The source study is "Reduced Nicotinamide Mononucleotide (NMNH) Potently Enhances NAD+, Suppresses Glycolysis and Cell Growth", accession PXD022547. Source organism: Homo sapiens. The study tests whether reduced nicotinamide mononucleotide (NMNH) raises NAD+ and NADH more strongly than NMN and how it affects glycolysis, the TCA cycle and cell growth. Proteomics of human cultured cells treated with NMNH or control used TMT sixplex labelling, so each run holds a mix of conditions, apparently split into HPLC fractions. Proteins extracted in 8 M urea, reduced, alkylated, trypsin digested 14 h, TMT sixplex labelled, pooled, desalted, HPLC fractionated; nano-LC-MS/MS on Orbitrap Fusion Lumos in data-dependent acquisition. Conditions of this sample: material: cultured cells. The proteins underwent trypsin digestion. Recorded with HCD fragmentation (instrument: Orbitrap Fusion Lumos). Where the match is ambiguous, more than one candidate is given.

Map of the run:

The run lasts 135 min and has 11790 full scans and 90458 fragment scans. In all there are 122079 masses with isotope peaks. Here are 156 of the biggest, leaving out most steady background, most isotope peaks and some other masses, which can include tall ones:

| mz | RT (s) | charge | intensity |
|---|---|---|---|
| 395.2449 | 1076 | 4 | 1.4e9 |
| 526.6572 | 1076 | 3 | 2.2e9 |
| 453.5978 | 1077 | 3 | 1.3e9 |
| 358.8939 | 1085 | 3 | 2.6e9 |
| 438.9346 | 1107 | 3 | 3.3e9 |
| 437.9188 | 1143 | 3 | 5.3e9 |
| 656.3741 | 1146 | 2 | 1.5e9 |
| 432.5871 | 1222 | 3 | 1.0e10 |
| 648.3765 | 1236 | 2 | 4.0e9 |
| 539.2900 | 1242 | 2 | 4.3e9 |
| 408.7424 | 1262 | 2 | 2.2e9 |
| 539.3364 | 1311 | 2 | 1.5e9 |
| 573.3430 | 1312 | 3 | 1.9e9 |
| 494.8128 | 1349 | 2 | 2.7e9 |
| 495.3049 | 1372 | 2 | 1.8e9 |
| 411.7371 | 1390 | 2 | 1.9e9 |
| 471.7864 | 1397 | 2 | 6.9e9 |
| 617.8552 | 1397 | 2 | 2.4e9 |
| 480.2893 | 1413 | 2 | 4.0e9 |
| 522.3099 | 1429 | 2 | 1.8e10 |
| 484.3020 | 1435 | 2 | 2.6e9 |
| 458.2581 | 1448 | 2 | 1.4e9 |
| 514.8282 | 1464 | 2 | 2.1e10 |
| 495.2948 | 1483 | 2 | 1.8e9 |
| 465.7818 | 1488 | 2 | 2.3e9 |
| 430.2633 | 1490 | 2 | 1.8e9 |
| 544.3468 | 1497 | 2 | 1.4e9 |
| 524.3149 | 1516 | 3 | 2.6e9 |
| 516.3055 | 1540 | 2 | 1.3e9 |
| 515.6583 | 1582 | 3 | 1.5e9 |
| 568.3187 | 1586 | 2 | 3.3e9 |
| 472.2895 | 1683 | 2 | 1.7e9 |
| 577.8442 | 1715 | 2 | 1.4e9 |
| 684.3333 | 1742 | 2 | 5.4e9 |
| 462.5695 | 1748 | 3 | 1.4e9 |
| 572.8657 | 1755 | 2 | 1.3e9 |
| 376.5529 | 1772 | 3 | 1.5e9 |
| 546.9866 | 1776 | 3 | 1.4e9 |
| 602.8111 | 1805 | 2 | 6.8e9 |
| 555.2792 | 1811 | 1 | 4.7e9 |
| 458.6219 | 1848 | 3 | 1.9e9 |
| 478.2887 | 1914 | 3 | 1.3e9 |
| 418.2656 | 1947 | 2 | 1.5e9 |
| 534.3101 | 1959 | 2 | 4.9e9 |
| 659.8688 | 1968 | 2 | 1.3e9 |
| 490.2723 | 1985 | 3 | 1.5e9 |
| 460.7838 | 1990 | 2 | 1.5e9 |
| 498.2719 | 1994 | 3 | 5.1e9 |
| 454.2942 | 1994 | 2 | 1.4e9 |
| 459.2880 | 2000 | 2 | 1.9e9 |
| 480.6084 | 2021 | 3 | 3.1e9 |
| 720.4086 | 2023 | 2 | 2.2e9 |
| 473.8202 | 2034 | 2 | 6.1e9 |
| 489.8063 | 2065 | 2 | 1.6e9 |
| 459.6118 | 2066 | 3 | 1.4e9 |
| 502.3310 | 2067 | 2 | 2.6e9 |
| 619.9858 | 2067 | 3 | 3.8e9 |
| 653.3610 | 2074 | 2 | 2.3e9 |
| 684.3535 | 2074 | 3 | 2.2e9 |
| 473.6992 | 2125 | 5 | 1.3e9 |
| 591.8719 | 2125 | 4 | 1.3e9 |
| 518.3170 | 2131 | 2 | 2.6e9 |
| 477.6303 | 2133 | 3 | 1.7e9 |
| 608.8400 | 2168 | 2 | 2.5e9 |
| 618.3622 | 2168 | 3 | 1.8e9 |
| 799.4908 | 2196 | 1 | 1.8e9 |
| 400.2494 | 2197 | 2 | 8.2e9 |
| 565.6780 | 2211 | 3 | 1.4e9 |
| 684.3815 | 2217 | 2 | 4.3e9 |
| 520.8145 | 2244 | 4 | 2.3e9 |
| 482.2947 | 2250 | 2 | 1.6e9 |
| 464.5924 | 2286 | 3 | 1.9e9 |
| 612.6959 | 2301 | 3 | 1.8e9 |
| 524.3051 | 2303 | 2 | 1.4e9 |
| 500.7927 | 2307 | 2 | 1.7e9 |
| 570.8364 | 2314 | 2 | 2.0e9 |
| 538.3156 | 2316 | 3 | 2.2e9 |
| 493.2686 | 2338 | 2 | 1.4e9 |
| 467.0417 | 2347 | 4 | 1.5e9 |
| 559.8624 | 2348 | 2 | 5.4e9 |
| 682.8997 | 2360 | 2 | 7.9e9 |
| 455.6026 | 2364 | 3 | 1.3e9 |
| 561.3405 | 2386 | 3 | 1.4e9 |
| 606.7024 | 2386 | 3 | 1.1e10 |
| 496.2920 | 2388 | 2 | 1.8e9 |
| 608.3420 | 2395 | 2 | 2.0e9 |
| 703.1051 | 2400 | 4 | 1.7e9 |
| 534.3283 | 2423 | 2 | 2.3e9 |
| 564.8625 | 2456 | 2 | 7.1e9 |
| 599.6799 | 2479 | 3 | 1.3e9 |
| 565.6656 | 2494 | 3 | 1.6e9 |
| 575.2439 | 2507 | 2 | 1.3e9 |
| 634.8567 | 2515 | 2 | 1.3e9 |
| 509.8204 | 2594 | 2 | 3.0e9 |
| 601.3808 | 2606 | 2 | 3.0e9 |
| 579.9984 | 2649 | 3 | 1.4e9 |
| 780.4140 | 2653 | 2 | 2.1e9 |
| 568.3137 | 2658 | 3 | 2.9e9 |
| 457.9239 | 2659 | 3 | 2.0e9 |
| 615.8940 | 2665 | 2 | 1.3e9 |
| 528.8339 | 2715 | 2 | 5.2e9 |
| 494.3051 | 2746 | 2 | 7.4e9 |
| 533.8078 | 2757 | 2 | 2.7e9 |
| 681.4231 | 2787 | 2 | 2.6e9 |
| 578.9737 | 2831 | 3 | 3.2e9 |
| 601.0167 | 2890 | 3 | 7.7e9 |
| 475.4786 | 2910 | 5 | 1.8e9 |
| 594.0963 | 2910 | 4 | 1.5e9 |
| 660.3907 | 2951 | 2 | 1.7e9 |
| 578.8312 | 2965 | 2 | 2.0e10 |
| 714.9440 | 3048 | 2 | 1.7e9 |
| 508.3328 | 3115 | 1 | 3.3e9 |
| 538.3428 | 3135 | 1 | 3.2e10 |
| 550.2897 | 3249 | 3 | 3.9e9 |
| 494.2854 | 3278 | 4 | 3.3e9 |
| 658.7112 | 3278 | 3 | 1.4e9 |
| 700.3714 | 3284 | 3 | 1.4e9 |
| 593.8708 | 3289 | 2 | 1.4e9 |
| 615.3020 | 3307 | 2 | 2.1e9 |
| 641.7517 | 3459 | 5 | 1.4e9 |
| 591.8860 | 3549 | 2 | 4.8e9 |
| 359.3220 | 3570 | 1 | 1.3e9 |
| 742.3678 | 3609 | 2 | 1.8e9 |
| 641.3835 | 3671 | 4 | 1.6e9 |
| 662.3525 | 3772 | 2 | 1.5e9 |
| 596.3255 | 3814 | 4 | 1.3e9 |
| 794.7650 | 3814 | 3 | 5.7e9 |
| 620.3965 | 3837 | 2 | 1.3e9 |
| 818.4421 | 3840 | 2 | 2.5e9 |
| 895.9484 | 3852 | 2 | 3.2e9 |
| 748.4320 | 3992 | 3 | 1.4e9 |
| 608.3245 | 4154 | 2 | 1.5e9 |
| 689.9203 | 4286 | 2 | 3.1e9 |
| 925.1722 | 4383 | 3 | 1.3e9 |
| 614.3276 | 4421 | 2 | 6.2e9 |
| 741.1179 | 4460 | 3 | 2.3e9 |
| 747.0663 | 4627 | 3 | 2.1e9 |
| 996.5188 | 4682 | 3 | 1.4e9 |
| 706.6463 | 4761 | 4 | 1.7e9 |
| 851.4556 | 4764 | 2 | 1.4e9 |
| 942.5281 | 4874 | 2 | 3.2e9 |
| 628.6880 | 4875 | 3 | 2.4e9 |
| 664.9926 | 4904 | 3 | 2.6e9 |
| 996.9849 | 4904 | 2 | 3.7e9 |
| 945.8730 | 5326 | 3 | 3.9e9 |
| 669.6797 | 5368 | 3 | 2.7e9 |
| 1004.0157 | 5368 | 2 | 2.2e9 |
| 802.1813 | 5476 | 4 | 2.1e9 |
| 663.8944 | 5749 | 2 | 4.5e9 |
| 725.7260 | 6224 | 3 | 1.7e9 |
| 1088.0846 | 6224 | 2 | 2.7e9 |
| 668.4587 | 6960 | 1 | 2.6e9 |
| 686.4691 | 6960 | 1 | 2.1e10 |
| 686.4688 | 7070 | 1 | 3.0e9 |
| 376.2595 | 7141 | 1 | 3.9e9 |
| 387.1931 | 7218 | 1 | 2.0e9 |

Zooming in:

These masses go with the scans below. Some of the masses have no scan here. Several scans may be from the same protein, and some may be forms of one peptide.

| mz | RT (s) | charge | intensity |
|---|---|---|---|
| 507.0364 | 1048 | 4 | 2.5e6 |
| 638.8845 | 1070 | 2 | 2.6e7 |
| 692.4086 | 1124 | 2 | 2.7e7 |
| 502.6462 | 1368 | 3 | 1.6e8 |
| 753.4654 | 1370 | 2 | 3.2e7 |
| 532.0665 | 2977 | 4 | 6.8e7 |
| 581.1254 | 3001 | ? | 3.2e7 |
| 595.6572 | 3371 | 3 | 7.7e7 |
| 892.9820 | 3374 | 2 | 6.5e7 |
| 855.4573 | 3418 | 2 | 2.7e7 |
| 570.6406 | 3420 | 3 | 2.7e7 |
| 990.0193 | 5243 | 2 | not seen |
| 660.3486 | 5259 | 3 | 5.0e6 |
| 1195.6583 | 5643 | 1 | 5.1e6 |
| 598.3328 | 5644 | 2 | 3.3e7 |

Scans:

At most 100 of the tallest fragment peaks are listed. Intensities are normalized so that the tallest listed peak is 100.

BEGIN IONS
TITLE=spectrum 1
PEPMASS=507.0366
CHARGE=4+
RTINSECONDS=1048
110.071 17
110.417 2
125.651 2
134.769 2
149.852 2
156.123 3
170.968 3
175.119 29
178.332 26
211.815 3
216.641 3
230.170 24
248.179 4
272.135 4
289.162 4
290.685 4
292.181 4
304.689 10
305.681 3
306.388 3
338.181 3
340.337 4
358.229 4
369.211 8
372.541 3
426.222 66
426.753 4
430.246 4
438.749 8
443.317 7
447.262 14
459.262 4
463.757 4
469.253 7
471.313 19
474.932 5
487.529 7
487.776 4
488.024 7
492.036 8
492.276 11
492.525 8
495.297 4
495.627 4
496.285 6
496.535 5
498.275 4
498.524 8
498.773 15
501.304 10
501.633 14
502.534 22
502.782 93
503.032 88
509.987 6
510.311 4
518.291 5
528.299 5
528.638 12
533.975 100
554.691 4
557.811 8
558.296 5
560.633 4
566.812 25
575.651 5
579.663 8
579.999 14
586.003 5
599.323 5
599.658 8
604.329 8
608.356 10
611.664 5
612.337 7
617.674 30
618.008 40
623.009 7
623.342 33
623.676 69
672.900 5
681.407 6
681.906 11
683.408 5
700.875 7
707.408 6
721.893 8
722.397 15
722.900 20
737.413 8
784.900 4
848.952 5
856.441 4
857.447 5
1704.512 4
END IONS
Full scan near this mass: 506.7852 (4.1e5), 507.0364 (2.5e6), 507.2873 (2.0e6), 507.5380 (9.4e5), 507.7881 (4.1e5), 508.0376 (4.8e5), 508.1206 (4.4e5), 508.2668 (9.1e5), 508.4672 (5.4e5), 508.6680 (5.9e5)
Match: [+229.1629]-AGLHERPHK[+229.1629]DHNR
Conf.: 99%
Peak identities: 175.12 is y1, 289.16 is y2, 426.22 is y3, 518.29 is y6²⁺, 566.81 is y7²⁺, 430.25 is y8³⁺, 575.65 is y12³⁺, 358.23 is b2, 471.31 is b3, 304.69 is b4²⁺, 737.41 is b5, 369.21 is b5²⁺, 447.26 is b6²⁺, 495.63 is b9³⁺, 533.98 is b10³⁺, 579.66 is b11³⁺, 617.67 is b12³⁺, 272.14 is y2-NH3, 557.81 is y7-H2O²⁺, 558.30 is y7-NH3²⁺, 700.88 is y9-NH3²⁺, 438.75 is b6-NH3²⁺, 443.32 is a3, 502.53 is p-H2O⁴⁺, 502.78 is p-NH3⁴⁺, 707.41 is int. PHK[+229.1629]D, 110.07 is immonium H, 230.17 is cleaved tag, 503.03 is p-NH3⁴⁺ iso1, 580.00 is b11³⁺ iso1, 618.01 is b12³⁺ iso1

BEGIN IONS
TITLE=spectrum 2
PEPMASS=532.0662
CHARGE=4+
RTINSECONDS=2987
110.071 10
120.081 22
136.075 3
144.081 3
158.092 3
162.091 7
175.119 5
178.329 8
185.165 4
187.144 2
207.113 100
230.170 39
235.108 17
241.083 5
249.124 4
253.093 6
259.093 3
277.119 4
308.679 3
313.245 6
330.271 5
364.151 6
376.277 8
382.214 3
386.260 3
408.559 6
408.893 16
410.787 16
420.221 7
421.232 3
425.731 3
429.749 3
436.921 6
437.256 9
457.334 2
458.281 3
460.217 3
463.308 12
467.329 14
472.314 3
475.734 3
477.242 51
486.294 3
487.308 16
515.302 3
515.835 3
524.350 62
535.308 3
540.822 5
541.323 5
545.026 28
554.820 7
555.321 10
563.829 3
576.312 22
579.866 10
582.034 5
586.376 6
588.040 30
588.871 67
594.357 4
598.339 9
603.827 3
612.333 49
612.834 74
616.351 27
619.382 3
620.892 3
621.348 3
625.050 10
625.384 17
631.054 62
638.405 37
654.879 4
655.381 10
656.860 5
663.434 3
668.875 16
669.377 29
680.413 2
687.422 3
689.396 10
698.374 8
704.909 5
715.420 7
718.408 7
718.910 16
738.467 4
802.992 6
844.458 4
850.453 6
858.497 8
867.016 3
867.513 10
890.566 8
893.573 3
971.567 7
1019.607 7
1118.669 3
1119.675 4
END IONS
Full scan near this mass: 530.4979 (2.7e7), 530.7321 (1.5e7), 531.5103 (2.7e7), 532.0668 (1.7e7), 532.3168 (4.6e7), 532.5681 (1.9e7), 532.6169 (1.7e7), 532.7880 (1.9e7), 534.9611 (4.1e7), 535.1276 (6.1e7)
Match: SFEEK[+229.1629]VENLK[+229.1629]SK[+229.1629]
Conf.: 99%
Peak identities: 376.28 is y1, 463.31 is y2, 410.79 is y3²⁺, 467.33 is y4²⁺, 524.35 is y5²⁺, 588.87 is y6²⁺, 638.41 is y7²⁺, 545.03 is y8³⁺, 588.04 is y9³⁺, 631.05 is y10³⁺, 1019.61 is y11²⁺, 235.11 is b2, 364.15 is b3, 850.45 is b5, 425.73 is b5²⁺, 515.84 is y5-NH3²⁺, 579.87 is y6-H2O²⁺, 207.11 is a2, 241.08 is int. EE-H2O, 249.12 is int. FE-CO, 259.09 is int. EE, 277.12 is int. FE, 457.33 is int. K[+229.1629]V, 487.31 is int. EK[+229.1629], 586.38 is int. EK[+229.1629]V, 598.34 is int. EEK[+229.1629]-H2O, 616.35 is int. EEK[+229.1629], 715.42 is int. EEK[+229.1629]V, 120.08 is immonium F, 230.17 is cleaved tag

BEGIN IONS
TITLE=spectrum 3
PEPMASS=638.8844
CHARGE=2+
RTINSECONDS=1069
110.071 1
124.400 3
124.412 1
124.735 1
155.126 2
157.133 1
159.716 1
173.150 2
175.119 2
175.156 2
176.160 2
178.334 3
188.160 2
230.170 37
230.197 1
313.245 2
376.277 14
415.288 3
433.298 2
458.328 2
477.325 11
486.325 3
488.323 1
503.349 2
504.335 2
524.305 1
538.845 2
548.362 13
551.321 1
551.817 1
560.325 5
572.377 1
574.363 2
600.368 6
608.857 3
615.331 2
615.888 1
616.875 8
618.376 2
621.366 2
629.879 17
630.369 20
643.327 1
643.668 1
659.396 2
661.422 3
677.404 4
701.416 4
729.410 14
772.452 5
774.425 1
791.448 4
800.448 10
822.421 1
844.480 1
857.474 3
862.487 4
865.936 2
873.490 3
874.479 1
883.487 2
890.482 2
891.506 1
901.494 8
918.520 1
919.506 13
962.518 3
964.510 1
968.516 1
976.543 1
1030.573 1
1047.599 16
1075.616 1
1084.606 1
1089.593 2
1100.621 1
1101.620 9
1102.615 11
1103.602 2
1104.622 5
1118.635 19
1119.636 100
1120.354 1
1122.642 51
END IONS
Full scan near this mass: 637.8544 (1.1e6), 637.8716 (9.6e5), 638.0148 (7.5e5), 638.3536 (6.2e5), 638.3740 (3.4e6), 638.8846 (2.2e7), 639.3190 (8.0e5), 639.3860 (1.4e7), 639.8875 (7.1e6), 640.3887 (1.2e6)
Match: K[+229.1629]GANEATK[+229.1629]
Conf.: 60%
Other candidates: [+229.1629]-KGANEATK[+229.1629] (confidence 35%)
Peak identities for the first candidate: 376.28 is y1, 477.33 is y2, 548.36 is y3, 677.40 is y4, 791.45 is y5, 862.49 is y6, 919.51 is y7, 415.29 is b2, 486.33 is b3, 600.37 is b4, 729.41 is b5, 800.45 is b6, 901.49 is b7, 659.40 is y4-H2O, 774.43 is y5-NH3, 844.48 is y6-H2O, 883.49 is b7-H2O, 458.33 is a3, 572.38 is a4, 701.42 is a5, 772.45 is a6, 629.88 is p-H2O²⁺, 630.37 is p-NH3²⁺, 230.17 is cleaved tag

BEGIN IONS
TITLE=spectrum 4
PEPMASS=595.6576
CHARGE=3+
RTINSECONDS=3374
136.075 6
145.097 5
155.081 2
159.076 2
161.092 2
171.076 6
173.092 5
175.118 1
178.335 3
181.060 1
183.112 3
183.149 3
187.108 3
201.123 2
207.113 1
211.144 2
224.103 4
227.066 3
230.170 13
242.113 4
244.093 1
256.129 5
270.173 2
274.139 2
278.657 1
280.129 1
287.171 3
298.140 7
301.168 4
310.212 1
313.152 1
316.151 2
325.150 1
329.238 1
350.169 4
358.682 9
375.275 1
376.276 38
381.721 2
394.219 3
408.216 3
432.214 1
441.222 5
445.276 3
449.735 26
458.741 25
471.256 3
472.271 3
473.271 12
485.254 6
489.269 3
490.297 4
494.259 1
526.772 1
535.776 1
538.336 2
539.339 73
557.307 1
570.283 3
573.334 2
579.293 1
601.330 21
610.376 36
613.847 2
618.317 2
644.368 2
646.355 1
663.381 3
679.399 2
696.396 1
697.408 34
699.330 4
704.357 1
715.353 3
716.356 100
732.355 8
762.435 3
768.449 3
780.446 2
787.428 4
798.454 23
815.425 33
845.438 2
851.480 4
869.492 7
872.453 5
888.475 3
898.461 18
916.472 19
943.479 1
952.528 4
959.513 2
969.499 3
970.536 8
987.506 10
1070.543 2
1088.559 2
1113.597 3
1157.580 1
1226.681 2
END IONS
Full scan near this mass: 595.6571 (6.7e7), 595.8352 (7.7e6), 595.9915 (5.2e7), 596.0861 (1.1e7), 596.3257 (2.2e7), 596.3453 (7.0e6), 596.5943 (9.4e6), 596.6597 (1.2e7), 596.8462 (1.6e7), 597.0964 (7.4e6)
Match: [+229.1629]-GWQDVTATSAYK[+229.1629]
Conf.: 99%
Peak identities: 376.28 is y1, 539.34 is y2, 270.17 is y2²⁺, 610.38 is y3, 697.41 is y4, 798.45 is y5, 869.49 is y6, 970.54 is y7, 473.27 is b2, 601.33 is b3, 716.36 is b4, 815.43 is b5, 916.47 is b6, 987.51 is b7, 1088.56 is b8, 679.40 is y4-H2O, 780.45 is y5-H2O, 851.48 is y6-H2O, 952.53 is y7-H2O, 699.33 is b4-NH3, 898.46 is b6-H2O, 969.50 is b7-H2O, 1070.54 is b8-H2O, 1157.58 is b9-H2O, 445.28 is a2, 573.33 is a3, 787.43 is a5, 888.48 is a6, 959.51 is a7, 145.10 is int. TA-CO, 155.08 is int. TA-H2O, 159.08 is int. SA, 173.09 is int. TA, 183.11 is int. VT-H2O, 201.12 is int. VT, 244.09 is int. QD, 256.13 is int. TAT-H2O, 274.14 is int. TAT, 298.14 is int. DVT-H2O, 316.15 is int. DVT, 136.08 is immonium Y, 230.17 is cleaved tag

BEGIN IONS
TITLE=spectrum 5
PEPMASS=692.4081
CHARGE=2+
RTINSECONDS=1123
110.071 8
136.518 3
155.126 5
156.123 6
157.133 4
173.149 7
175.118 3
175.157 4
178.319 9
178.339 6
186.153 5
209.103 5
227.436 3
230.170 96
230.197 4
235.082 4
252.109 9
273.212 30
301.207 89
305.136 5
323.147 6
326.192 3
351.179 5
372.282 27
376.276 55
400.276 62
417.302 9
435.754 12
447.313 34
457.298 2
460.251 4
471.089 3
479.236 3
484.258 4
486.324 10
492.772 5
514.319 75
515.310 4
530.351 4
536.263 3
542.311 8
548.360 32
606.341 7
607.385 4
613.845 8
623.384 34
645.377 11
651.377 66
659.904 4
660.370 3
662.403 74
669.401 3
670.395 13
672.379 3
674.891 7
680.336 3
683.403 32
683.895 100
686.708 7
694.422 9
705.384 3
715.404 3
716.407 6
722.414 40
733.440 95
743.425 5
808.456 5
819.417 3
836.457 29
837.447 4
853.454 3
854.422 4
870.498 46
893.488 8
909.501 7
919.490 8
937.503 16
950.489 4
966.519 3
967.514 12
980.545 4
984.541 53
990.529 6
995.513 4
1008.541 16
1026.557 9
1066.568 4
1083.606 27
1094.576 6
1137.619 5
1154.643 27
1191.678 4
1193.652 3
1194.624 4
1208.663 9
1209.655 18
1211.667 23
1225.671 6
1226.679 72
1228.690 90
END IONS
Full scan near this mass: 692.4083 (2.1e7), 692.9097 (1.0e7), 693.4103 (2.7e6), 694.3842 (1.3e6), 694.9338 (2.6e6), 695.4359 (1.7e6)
Match: unidentified

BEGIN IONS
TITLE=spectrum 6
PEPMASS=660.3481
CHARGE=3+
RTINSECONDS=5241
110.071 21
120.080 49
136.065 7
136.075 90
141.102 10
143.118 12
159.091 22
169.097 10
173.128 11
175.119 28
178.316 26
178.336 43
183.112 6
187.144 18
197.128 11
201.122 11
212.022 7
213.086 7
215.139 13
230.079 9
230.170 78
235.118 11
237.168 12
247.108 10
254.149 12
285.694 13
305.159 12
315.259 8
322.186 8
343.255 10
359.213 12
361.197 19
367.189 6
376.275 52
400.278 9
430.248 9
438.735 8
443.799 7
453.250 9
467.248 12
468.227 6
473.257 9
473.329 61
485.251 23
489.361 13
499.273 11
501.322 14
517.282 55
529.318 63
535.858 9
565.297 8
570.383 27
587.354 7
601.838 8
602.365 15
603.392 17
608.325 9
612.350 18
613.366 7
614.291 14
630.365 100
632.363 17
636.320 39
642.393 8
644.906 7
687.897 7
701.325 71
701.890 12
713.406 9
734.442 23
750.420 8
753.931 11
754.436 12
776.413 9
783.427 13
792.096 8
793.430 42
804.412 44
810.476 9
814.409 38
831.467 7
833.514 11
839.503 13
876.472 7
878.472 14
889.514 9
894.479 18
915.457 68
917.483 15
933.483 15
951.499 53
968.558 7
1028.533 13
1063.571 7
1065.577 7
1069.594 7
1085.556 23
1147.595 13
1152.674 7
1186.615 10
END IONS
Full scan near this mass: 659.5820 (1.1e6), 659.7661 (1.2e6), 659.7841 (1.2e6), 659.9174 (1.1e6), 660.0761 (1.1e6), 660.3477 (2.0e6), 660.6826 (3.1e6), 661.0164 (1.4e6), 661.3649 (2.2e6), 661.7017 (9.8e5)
Match: [+229.1629]-EASIYTGITLSEYFR
Conf.: 99%
Peak identities: 175.12 is y1, 322.19 is y2, 485.25 is y3, 614.29 is y4, 701.33 is y5, 814.41 is y6, 915.46 is y7, 1028.53 is y8, 1085.56 is y9, 1186.62 is y10, 359.21 is b1, 430.25 is b2, 517.28 is b3, 630.37 is b4, 793.43 is b5, 894.48 is b6, 951.50 is b7, 305.16 is y2-NH3, 468.23 is y3-NH3, 499.27 is b3-H2O, 612.35 is b4-H2O, 876.47 is b6-H2O, 933.48 is b7-H2O, 173.13 is int. SI-CO, 183.11 is int. SI-H2O, 187.14 is int. IT-CO, 197.13 is int. IT-H2O, 201.12 is int. SI, 215.14 is int. IT, 120.08 is immonium F, 136.08 is immonium Y, 230.17 is cleaved tag

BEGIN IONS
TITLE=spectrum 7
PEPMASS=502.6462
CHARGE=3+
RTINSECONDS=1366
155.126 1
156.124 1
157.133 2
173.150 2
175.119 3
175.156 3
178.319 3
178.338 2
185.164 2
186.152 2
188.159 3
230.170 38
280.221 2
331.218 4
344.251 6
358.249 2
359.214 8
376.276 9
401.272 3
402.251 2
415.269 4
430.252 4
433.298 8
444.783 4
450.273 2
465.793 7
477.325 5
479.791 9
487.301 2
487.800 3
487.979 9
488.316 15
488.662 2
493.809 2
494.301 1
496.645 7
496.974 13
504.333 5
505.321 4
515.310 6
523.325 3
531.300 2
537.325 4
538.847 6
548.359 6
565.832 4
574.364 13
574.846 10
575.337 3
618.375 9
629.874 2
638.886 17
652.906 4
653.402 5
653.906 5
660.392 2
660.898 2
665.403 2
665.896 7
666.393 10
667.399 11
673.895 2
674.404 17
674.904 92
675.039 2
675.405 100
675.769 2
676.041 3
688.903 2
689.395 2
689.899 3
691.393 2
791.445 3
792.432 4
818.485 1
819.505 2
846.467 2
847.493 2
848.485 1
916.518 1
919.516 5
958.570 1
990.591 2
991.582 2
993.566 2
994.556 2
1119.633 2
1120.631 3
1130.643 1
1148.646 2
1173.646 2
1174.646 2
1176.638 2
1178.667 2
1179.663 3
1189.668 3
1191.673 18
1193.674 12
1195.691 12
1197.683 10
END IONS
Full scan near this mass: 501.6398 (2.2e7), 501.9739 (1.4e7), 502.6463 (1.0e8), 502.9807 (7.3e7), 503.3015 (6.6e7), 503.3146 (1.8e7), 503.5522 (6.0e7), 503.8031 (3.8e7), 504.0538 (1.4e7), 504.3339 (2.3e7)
Match: [+229.1629]-K[+229.1629]GANEATK[+229.1629]
Conf.: 90%
Peak identities: 376.28 is y1, 477.33 is y2, 548.36 is y3, 791.45 is y5, 919.52 is y7, 358.25 is b3²⁺, 415.27 is b4²⁺, 958.57 is b5, 479.79 is b5²⁺, 515.31 is b6²⁺, 1130.64 is b7, 565.83 is b7²⁺, 496.65 is p-H2O³⁺, 496.97 is p-NH3³⁺, 230.17 is cleaved tag

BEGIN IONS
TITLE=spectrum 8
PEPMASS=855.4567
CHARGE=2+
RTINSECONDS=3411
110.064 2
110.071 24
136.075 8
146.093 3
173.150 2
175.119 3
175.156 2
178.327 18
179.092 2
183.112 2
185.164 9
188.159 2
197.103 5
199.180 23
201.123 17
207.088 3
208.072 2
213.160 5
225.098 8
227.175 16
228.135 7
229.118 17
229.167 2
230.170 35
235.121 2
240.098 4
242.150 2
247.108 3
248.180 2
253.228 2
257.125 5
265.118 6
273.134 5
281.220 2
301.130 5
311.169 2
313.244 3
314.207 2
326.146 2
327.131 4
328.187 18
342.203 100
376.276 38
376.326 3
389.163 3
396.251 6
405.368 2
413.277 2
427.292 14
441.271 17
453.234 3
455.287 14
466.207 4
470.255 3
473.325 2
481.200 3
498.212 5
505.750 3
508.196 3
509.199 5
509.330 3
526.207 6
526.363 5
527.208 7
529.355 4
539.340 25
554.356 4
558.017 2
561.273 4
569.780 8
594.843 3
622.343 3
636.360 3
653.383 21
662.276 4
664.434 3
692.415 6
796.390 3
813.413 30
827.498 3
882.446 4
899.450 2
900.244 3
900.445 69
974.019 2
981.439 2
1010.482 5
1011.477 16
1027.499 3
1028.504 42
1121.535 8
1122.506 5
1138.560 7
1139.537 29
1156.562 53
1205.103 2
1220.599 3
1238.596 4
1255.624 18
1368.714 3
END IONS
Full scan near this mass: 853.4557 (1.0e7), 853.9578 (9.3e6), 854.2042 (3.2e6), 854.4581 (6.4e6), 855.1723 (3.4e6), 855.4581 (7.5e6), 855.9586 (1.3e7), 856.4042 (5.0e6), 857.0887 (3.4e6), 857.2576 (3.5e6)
Match: LLDLVQQSC[+57.0215]NYK[+229.1629]
Conf.: 99%
Peak identities: 376.28 is y1, 539.34 is y2, 653.38 is y3, 813.41 is y4, 900.45 is y5, 1028.50 is y6, 1156.56 is y7, 1255.62 is y8, 1368.71 is y9, 227.18 is b2, 342.20 is b3, 455.29 is b4, 554.36 is b5, 636.36 is y3-NH3, 796.39 is y4-NH3, 1011.48 is y6-NH3, 505.75 is y6-H2O²⁺, 1138.56 is y7-H2O, 1139.54 is y7-NH3, 569.78 is y7-H2O²⁺, 1238.60 is y8-NH3, 199.18 is a2, 314.21 is a3, 427.29 is a4, 526.36 is a5, 185.16 is int. LV-CO, 201.12 is int. LD-CO, 213.16 is int. LV, 228.14 is int. VQ, 229.12 is int. LD, 257.13 is int. QQ, 328.19 is int. DLV, 441.27 is int. LDLV, 136.08 is immonium Y, 230.17 is cleaved tag

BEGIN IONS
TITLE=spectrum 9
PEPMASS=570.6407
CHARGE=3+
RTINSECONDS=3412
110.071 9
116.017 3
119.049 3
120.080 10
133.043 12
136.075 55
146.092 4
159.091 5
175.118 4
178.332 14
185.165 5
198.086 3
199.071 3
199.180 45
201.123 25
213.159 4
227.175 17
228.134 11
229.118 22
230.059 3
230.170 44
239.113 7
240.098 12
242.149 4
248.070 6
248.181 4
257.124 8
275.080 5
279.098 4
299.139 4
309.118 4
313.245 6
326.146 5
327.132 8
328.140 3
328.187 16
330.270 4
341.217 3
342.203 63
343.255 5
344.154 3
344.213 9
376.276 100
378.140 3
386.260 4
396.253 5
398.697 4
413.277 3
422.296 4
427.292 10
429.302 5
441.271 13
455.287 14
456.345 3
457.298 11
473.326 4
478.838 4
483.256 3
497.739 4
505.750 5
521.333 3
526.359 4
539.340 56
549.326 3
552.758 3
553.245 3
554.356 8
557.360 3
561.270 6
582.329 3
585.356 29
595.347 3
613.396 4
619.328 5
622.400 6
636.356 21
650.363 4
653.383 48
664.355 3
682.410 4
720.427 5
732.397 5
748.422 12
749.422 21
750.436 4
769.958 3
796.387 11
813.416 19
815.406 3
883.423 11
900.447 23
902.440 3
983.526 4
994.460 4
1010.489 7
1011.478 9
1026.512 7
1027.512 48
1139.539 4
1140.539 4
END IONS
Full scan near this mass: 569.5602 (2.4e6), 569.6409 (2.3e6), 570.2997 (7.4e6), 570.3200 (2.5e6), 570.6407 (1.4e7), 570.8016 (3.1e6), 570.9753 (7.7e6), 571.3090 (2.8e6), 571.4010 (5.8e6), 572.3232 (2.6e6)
The same neutral mass as scan 8, in a different charge state and at about the same time. The peaks in common include scan 8's b3, b4, b5, y1, y2, y3, y4 and y5.
Match: LLDLVQQSC[+57.0215]NYK[+229.1629]
Conf.: 99%
Peak identities: 376.28 is y1, 539.34 is y2, 653.38 is y3, 813.42 is y4, 900.45 is y5, 227.18 is b2, 342.20 is b3, 455.29 is b4, 554.36 is b5, 682.41 is b6, 521.33 is y2-H2O, 636.36 is y3-NH3, 796.39 is y4-NH3, 398.70 is y4-NH3²⁺, 883.42 is y5-NH3, 1010.49 is y6-H2O, 1011.48 is y6-NH3, 505.75 is y6-H2O²⁺, 1139.54 is y7-NH3, 199.18 is a2, 427.29 is a4, 526.36 is a5, 185.17 is int. LV-CO, 201.12 is int. LD-CO, 213.16 is int. LV, 228.13 is int. VQ, 229.12 is int. LD, 230.06 is int. SC[+57.0215]-H2O, 248.07 is int. SC[+57.0215], 257.12 is int. QQ, 275.08 is int. C[+57.0215]N, 326.15 is int. QQS-H2O, 328.19 is int. DLV, 341.22 is int. LVQ, 344.15 is int. QQS, 441.27 is int. LDLV, 133.04 is immonium C(cam), 136.08 is immonium Y, 230.17 is cleaved tag, 1140.54 is y7-NH3 iso1

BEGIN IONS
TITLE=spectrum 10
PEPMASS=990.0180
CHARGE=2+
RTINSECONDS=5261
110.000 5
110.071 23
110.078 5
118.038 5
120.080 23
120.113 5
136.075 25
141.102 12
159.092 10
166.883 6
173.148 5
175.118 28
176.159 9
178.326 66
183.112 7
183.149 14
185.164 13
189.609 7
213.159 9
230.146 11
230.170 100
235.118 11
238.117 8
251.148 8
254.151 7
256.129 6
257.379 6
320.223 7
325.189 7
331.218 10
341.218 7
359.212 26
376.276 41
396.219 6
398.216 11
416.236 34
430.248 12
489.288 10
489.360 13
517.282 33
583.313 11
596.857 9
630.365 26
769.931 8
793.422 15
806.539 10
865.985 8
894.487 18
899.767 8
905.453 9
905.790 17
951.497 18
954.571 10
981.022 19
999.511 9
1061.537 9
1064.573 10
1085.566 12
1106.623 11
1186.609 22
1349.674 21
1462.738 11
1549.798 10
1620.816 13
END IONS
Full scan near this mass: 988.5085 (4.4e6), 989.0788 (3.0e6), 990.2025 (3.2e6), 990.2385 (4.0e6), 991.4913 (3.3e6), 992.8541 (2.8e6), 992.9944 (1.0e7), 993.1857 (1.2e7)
Same neutral mass as scan 6, at another charge and at about the same time. Shared peaks include that scan's b3, b4, b5, b6, b7, y1, y9 and y10.
Match: [+229.1629]-EASIYTGITLSEYFR
Conf.: 99%
Peak identities: 175.12 is y1, 1085.57 is y9, 1186.61 is y10, 1349.67 is y11, 1462.74 is y12, 1549.80 is y13, 1620.82 is y14, 359.21 is b1, 430.25 is b2, 517.28 is b3, 630.37 is b4, 793.42 is b5, 894.49 is b6, 951.50 is b7, 1064.57 is b8, 331.22 is a1, 489.29 is a3, 981.02 is p-H2O²⁺, 120.08 is immonium F, 136.08 is immonium Y, 230.17 is cleaved tag

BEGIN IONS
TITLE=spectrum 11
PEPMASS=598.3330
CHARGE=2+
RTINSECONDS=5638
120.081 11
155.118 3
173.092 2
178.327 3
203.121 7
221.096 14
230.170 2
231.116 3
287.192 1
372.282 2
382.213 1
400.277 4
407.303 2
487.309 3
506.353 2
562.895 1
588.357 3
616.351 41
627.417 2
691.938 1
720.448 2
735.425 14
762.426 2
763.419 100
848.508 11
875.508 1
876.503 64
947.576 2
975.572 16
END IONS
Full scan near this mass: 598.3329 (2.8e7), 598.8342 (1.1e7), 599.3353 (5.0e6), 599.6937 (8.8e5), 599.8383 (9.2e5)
Match: [+229.1629]-GISEFIVMA
Conf.: 99%
Peak identities: 221.10 is y2, 287.19 is b1, 400.28 is b2, 487.31 is b3, 616.35 is b4, 763.42 is b5, 876.50 is b6, 975.57 is b7, 372.28 is a2, 588.36 is a4, 735.43 is a5, 848.51 is a6, 947.58 is a7, 203.12 is int. VM-CO, 231.12 is int. VM, 120.08 is immonium F, 230.17 is cleaved tag

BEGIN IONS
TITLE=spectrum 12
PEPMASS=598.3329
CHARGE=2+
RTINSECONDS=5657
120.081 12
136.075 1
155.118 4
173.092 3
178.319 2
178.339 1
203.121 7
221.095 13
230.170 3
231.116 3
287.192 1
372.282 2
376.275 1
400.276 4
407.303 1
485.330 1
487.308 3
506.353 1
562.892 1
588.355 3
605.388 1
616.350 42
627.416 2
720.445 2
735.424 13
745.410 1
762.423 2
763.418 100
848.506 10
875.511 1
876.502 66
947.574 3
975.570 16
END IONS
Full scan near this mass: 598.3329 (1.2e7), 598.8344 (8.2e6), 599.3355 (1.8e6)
Same precursor as scan 11 and at about the same time. Shared peaks include that scan's b1, b2, b3, b4, b5, b6, b7 and y2.
Match: [+229.1629]-GISEFIVMA
Conf.: 99%
Peak identities: 221.10 is y2, 287.19 is b1, 400.28 is b2, 487.31 is b3, 616.35 is b4, 763.42 is b5, 876.50 is b6, 975.57 is b7, 745.41 is b5-H2O, 372.28 is a2, 588.36 is a4, 735.42 is a5, 848.51 is a6, 947.57 is a7, 203.12 is int. VM-CO, 231.12 is int. VM, 120.08 is immonium F, 230.17 is cleaved tag

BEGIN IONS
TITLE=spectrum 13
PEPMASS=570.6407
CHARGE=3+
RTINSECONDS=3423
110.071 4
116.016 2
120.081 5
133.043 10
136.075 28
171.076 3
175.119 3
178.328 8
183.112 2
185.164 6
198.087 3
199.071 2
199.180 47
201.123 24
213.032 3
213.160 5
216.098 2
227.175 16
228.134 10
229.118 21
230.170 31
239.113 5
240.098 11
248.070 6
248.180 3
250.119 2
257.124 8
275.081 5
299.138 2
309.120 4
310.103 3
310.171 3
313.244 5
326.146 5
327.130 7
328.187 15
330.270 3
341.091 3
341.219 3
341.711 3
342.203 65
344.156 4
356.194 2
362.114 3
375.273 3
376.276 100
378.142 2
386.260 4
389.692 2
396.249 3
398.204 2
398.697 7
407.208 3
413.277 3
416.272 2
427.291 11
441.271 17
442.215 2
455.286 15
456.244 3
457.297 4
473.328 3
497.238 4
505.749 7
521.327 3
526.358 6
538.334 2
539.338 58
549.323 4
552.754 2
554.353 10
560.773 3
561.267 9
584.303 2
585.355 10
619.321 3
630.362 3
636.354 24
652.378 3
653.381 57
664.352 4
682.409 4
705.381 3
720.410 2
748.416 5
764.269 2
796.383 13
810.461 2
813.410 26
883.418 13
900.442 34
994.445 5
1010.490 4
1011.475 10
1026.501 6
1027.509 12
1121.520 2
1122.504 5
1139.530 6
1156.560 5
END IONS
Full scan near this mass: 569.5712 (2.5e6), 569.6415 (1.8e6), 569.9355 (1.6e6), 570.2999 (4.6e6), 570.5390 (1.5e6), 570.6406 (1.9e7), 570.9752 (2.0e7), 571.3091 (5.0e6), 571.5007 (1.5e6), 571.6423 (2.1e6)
The same precursor as scan 9 and at about the same time. Shared peaks include scan 9's b4, b5, b6, y1, y2, y3, y4 and y5.
Match: LLDLVQQSC[+57.0215]NYK[+229.1629]
Conf.: 99%
Peak identities: 376.28 is y1, 539.34 is y2, 653.38 is y3, 813.41 is y4, 407.21 is y4²⁺, 900.44 is y5, 1156.56 is y7, 227.18 is b2, 342.20 is b3, 455.29 is b4, 554.35 is b5, 682.41 is b6, 521.33 is y2-H2O, 636.35 is y3-NH3, 796.38 is y4-NH3, 398.70 is y4-NH3²⁺, 883.42 is y5-NH3, 442.22 is y5-NH3²⁺, 1010.49 is y6-H2O, 1011.48 is y6-NH3, 505.75 is y6-H2O²⁺, 1139.53 is y7-NH3, 199.18 is a2, 427.29 is a4, 526.36 is a5, 185.16 is int. LV-CO, 198.09 is int. QS-H2O, 201.12 is int. LD-CO, 213.16 is int. LV, 216.10 is int. QS, 228.13 is int. VQ, 229.12 is int. LD, 248.07 is int. SC[+57.0215], 257.12 is int. QQ, 275.08 is int. C[+57.0215]N, 326.15 is int. QQS-H2O, 328.19 is int. DLV, 341.22 is int. LVQ, 344.16 is int. QQS, 356.19 is int. VQQ, 362.11 is int. SC[+57.0215]N, 441.27 is int. LDLV, 456.24 is int. DLVQ, 133.04 is immonium C(cam), 136.08 is immonium Y, 230.17 is cleaved tag

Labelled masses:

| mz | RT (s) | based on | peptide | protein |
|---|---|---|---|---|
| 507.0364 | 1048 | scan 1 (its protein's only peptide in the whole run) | [+229.1629]-AGLHERPHK[+229.1629]DHNR | USP42 (rests on one peptide) |
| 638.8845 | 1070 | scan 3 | K[+229.1629]GANEATK[+229.1629] (site uncertain) | SNU13 |
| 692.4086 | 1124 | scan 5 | unlabelled | - |
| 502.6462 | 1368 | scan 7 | [+229.1629]-K[+229.1629]GANEATK[+229.1629] | SNU13 |
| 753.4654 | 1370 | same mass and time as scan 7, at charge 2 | [+229.1629]-K[+229.1629]GANEATK[+229.1629] | SNU13 |
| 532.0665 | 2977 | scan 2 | SFEEK[+229.1629]VENLK[+229.1629]SK[+229.1629] | TPD52 |
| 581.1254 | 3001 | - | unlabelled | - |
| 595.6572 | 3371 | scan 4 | [+229.1629]-GWQDVTATSAYK[+229.1629] | TPD52 |
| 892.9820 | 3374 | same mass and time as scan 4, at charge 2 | [+229.1629]-GWQDVTATSAYK[+229.1629] | TPD52 |
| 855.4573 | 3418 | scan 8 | LLDLVQQSC[+57.0215]NYK[+229.1629] | SNU13 |
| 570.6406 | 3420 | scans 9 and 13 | LLDLVQQSC[+57.0215]NYK[+229.1629] | SNU13 |
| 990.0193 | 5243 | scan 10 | [+229.1629]-EASIYTGITLSEYFR | ATP6V1A |
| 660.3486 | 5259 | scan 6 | [+229.1629]-EASIYTGITLSEYFR | ATP6V1A |
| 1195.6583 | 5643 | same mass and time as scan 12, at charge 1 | [+229.1629]-GISEFIVMA | SNU13 |
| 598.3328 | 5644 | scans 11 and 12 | [+229.1629]-GISEFIVMA | SNU13 |

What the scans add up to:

- Scans 2 and 4: 2 peptides of Tumor protein D52 (TPD52, P55327). These scans cover residues 126-137 and 176-187 of its 224 residues.
- Scans 3, 7, 8, 9, 11, 12 and 13: 3 peptides of NHP2-like protein 1 (SNU13, P55769). These scans cover residues 22-33, 37-44 and 49-57 of its 128 residues.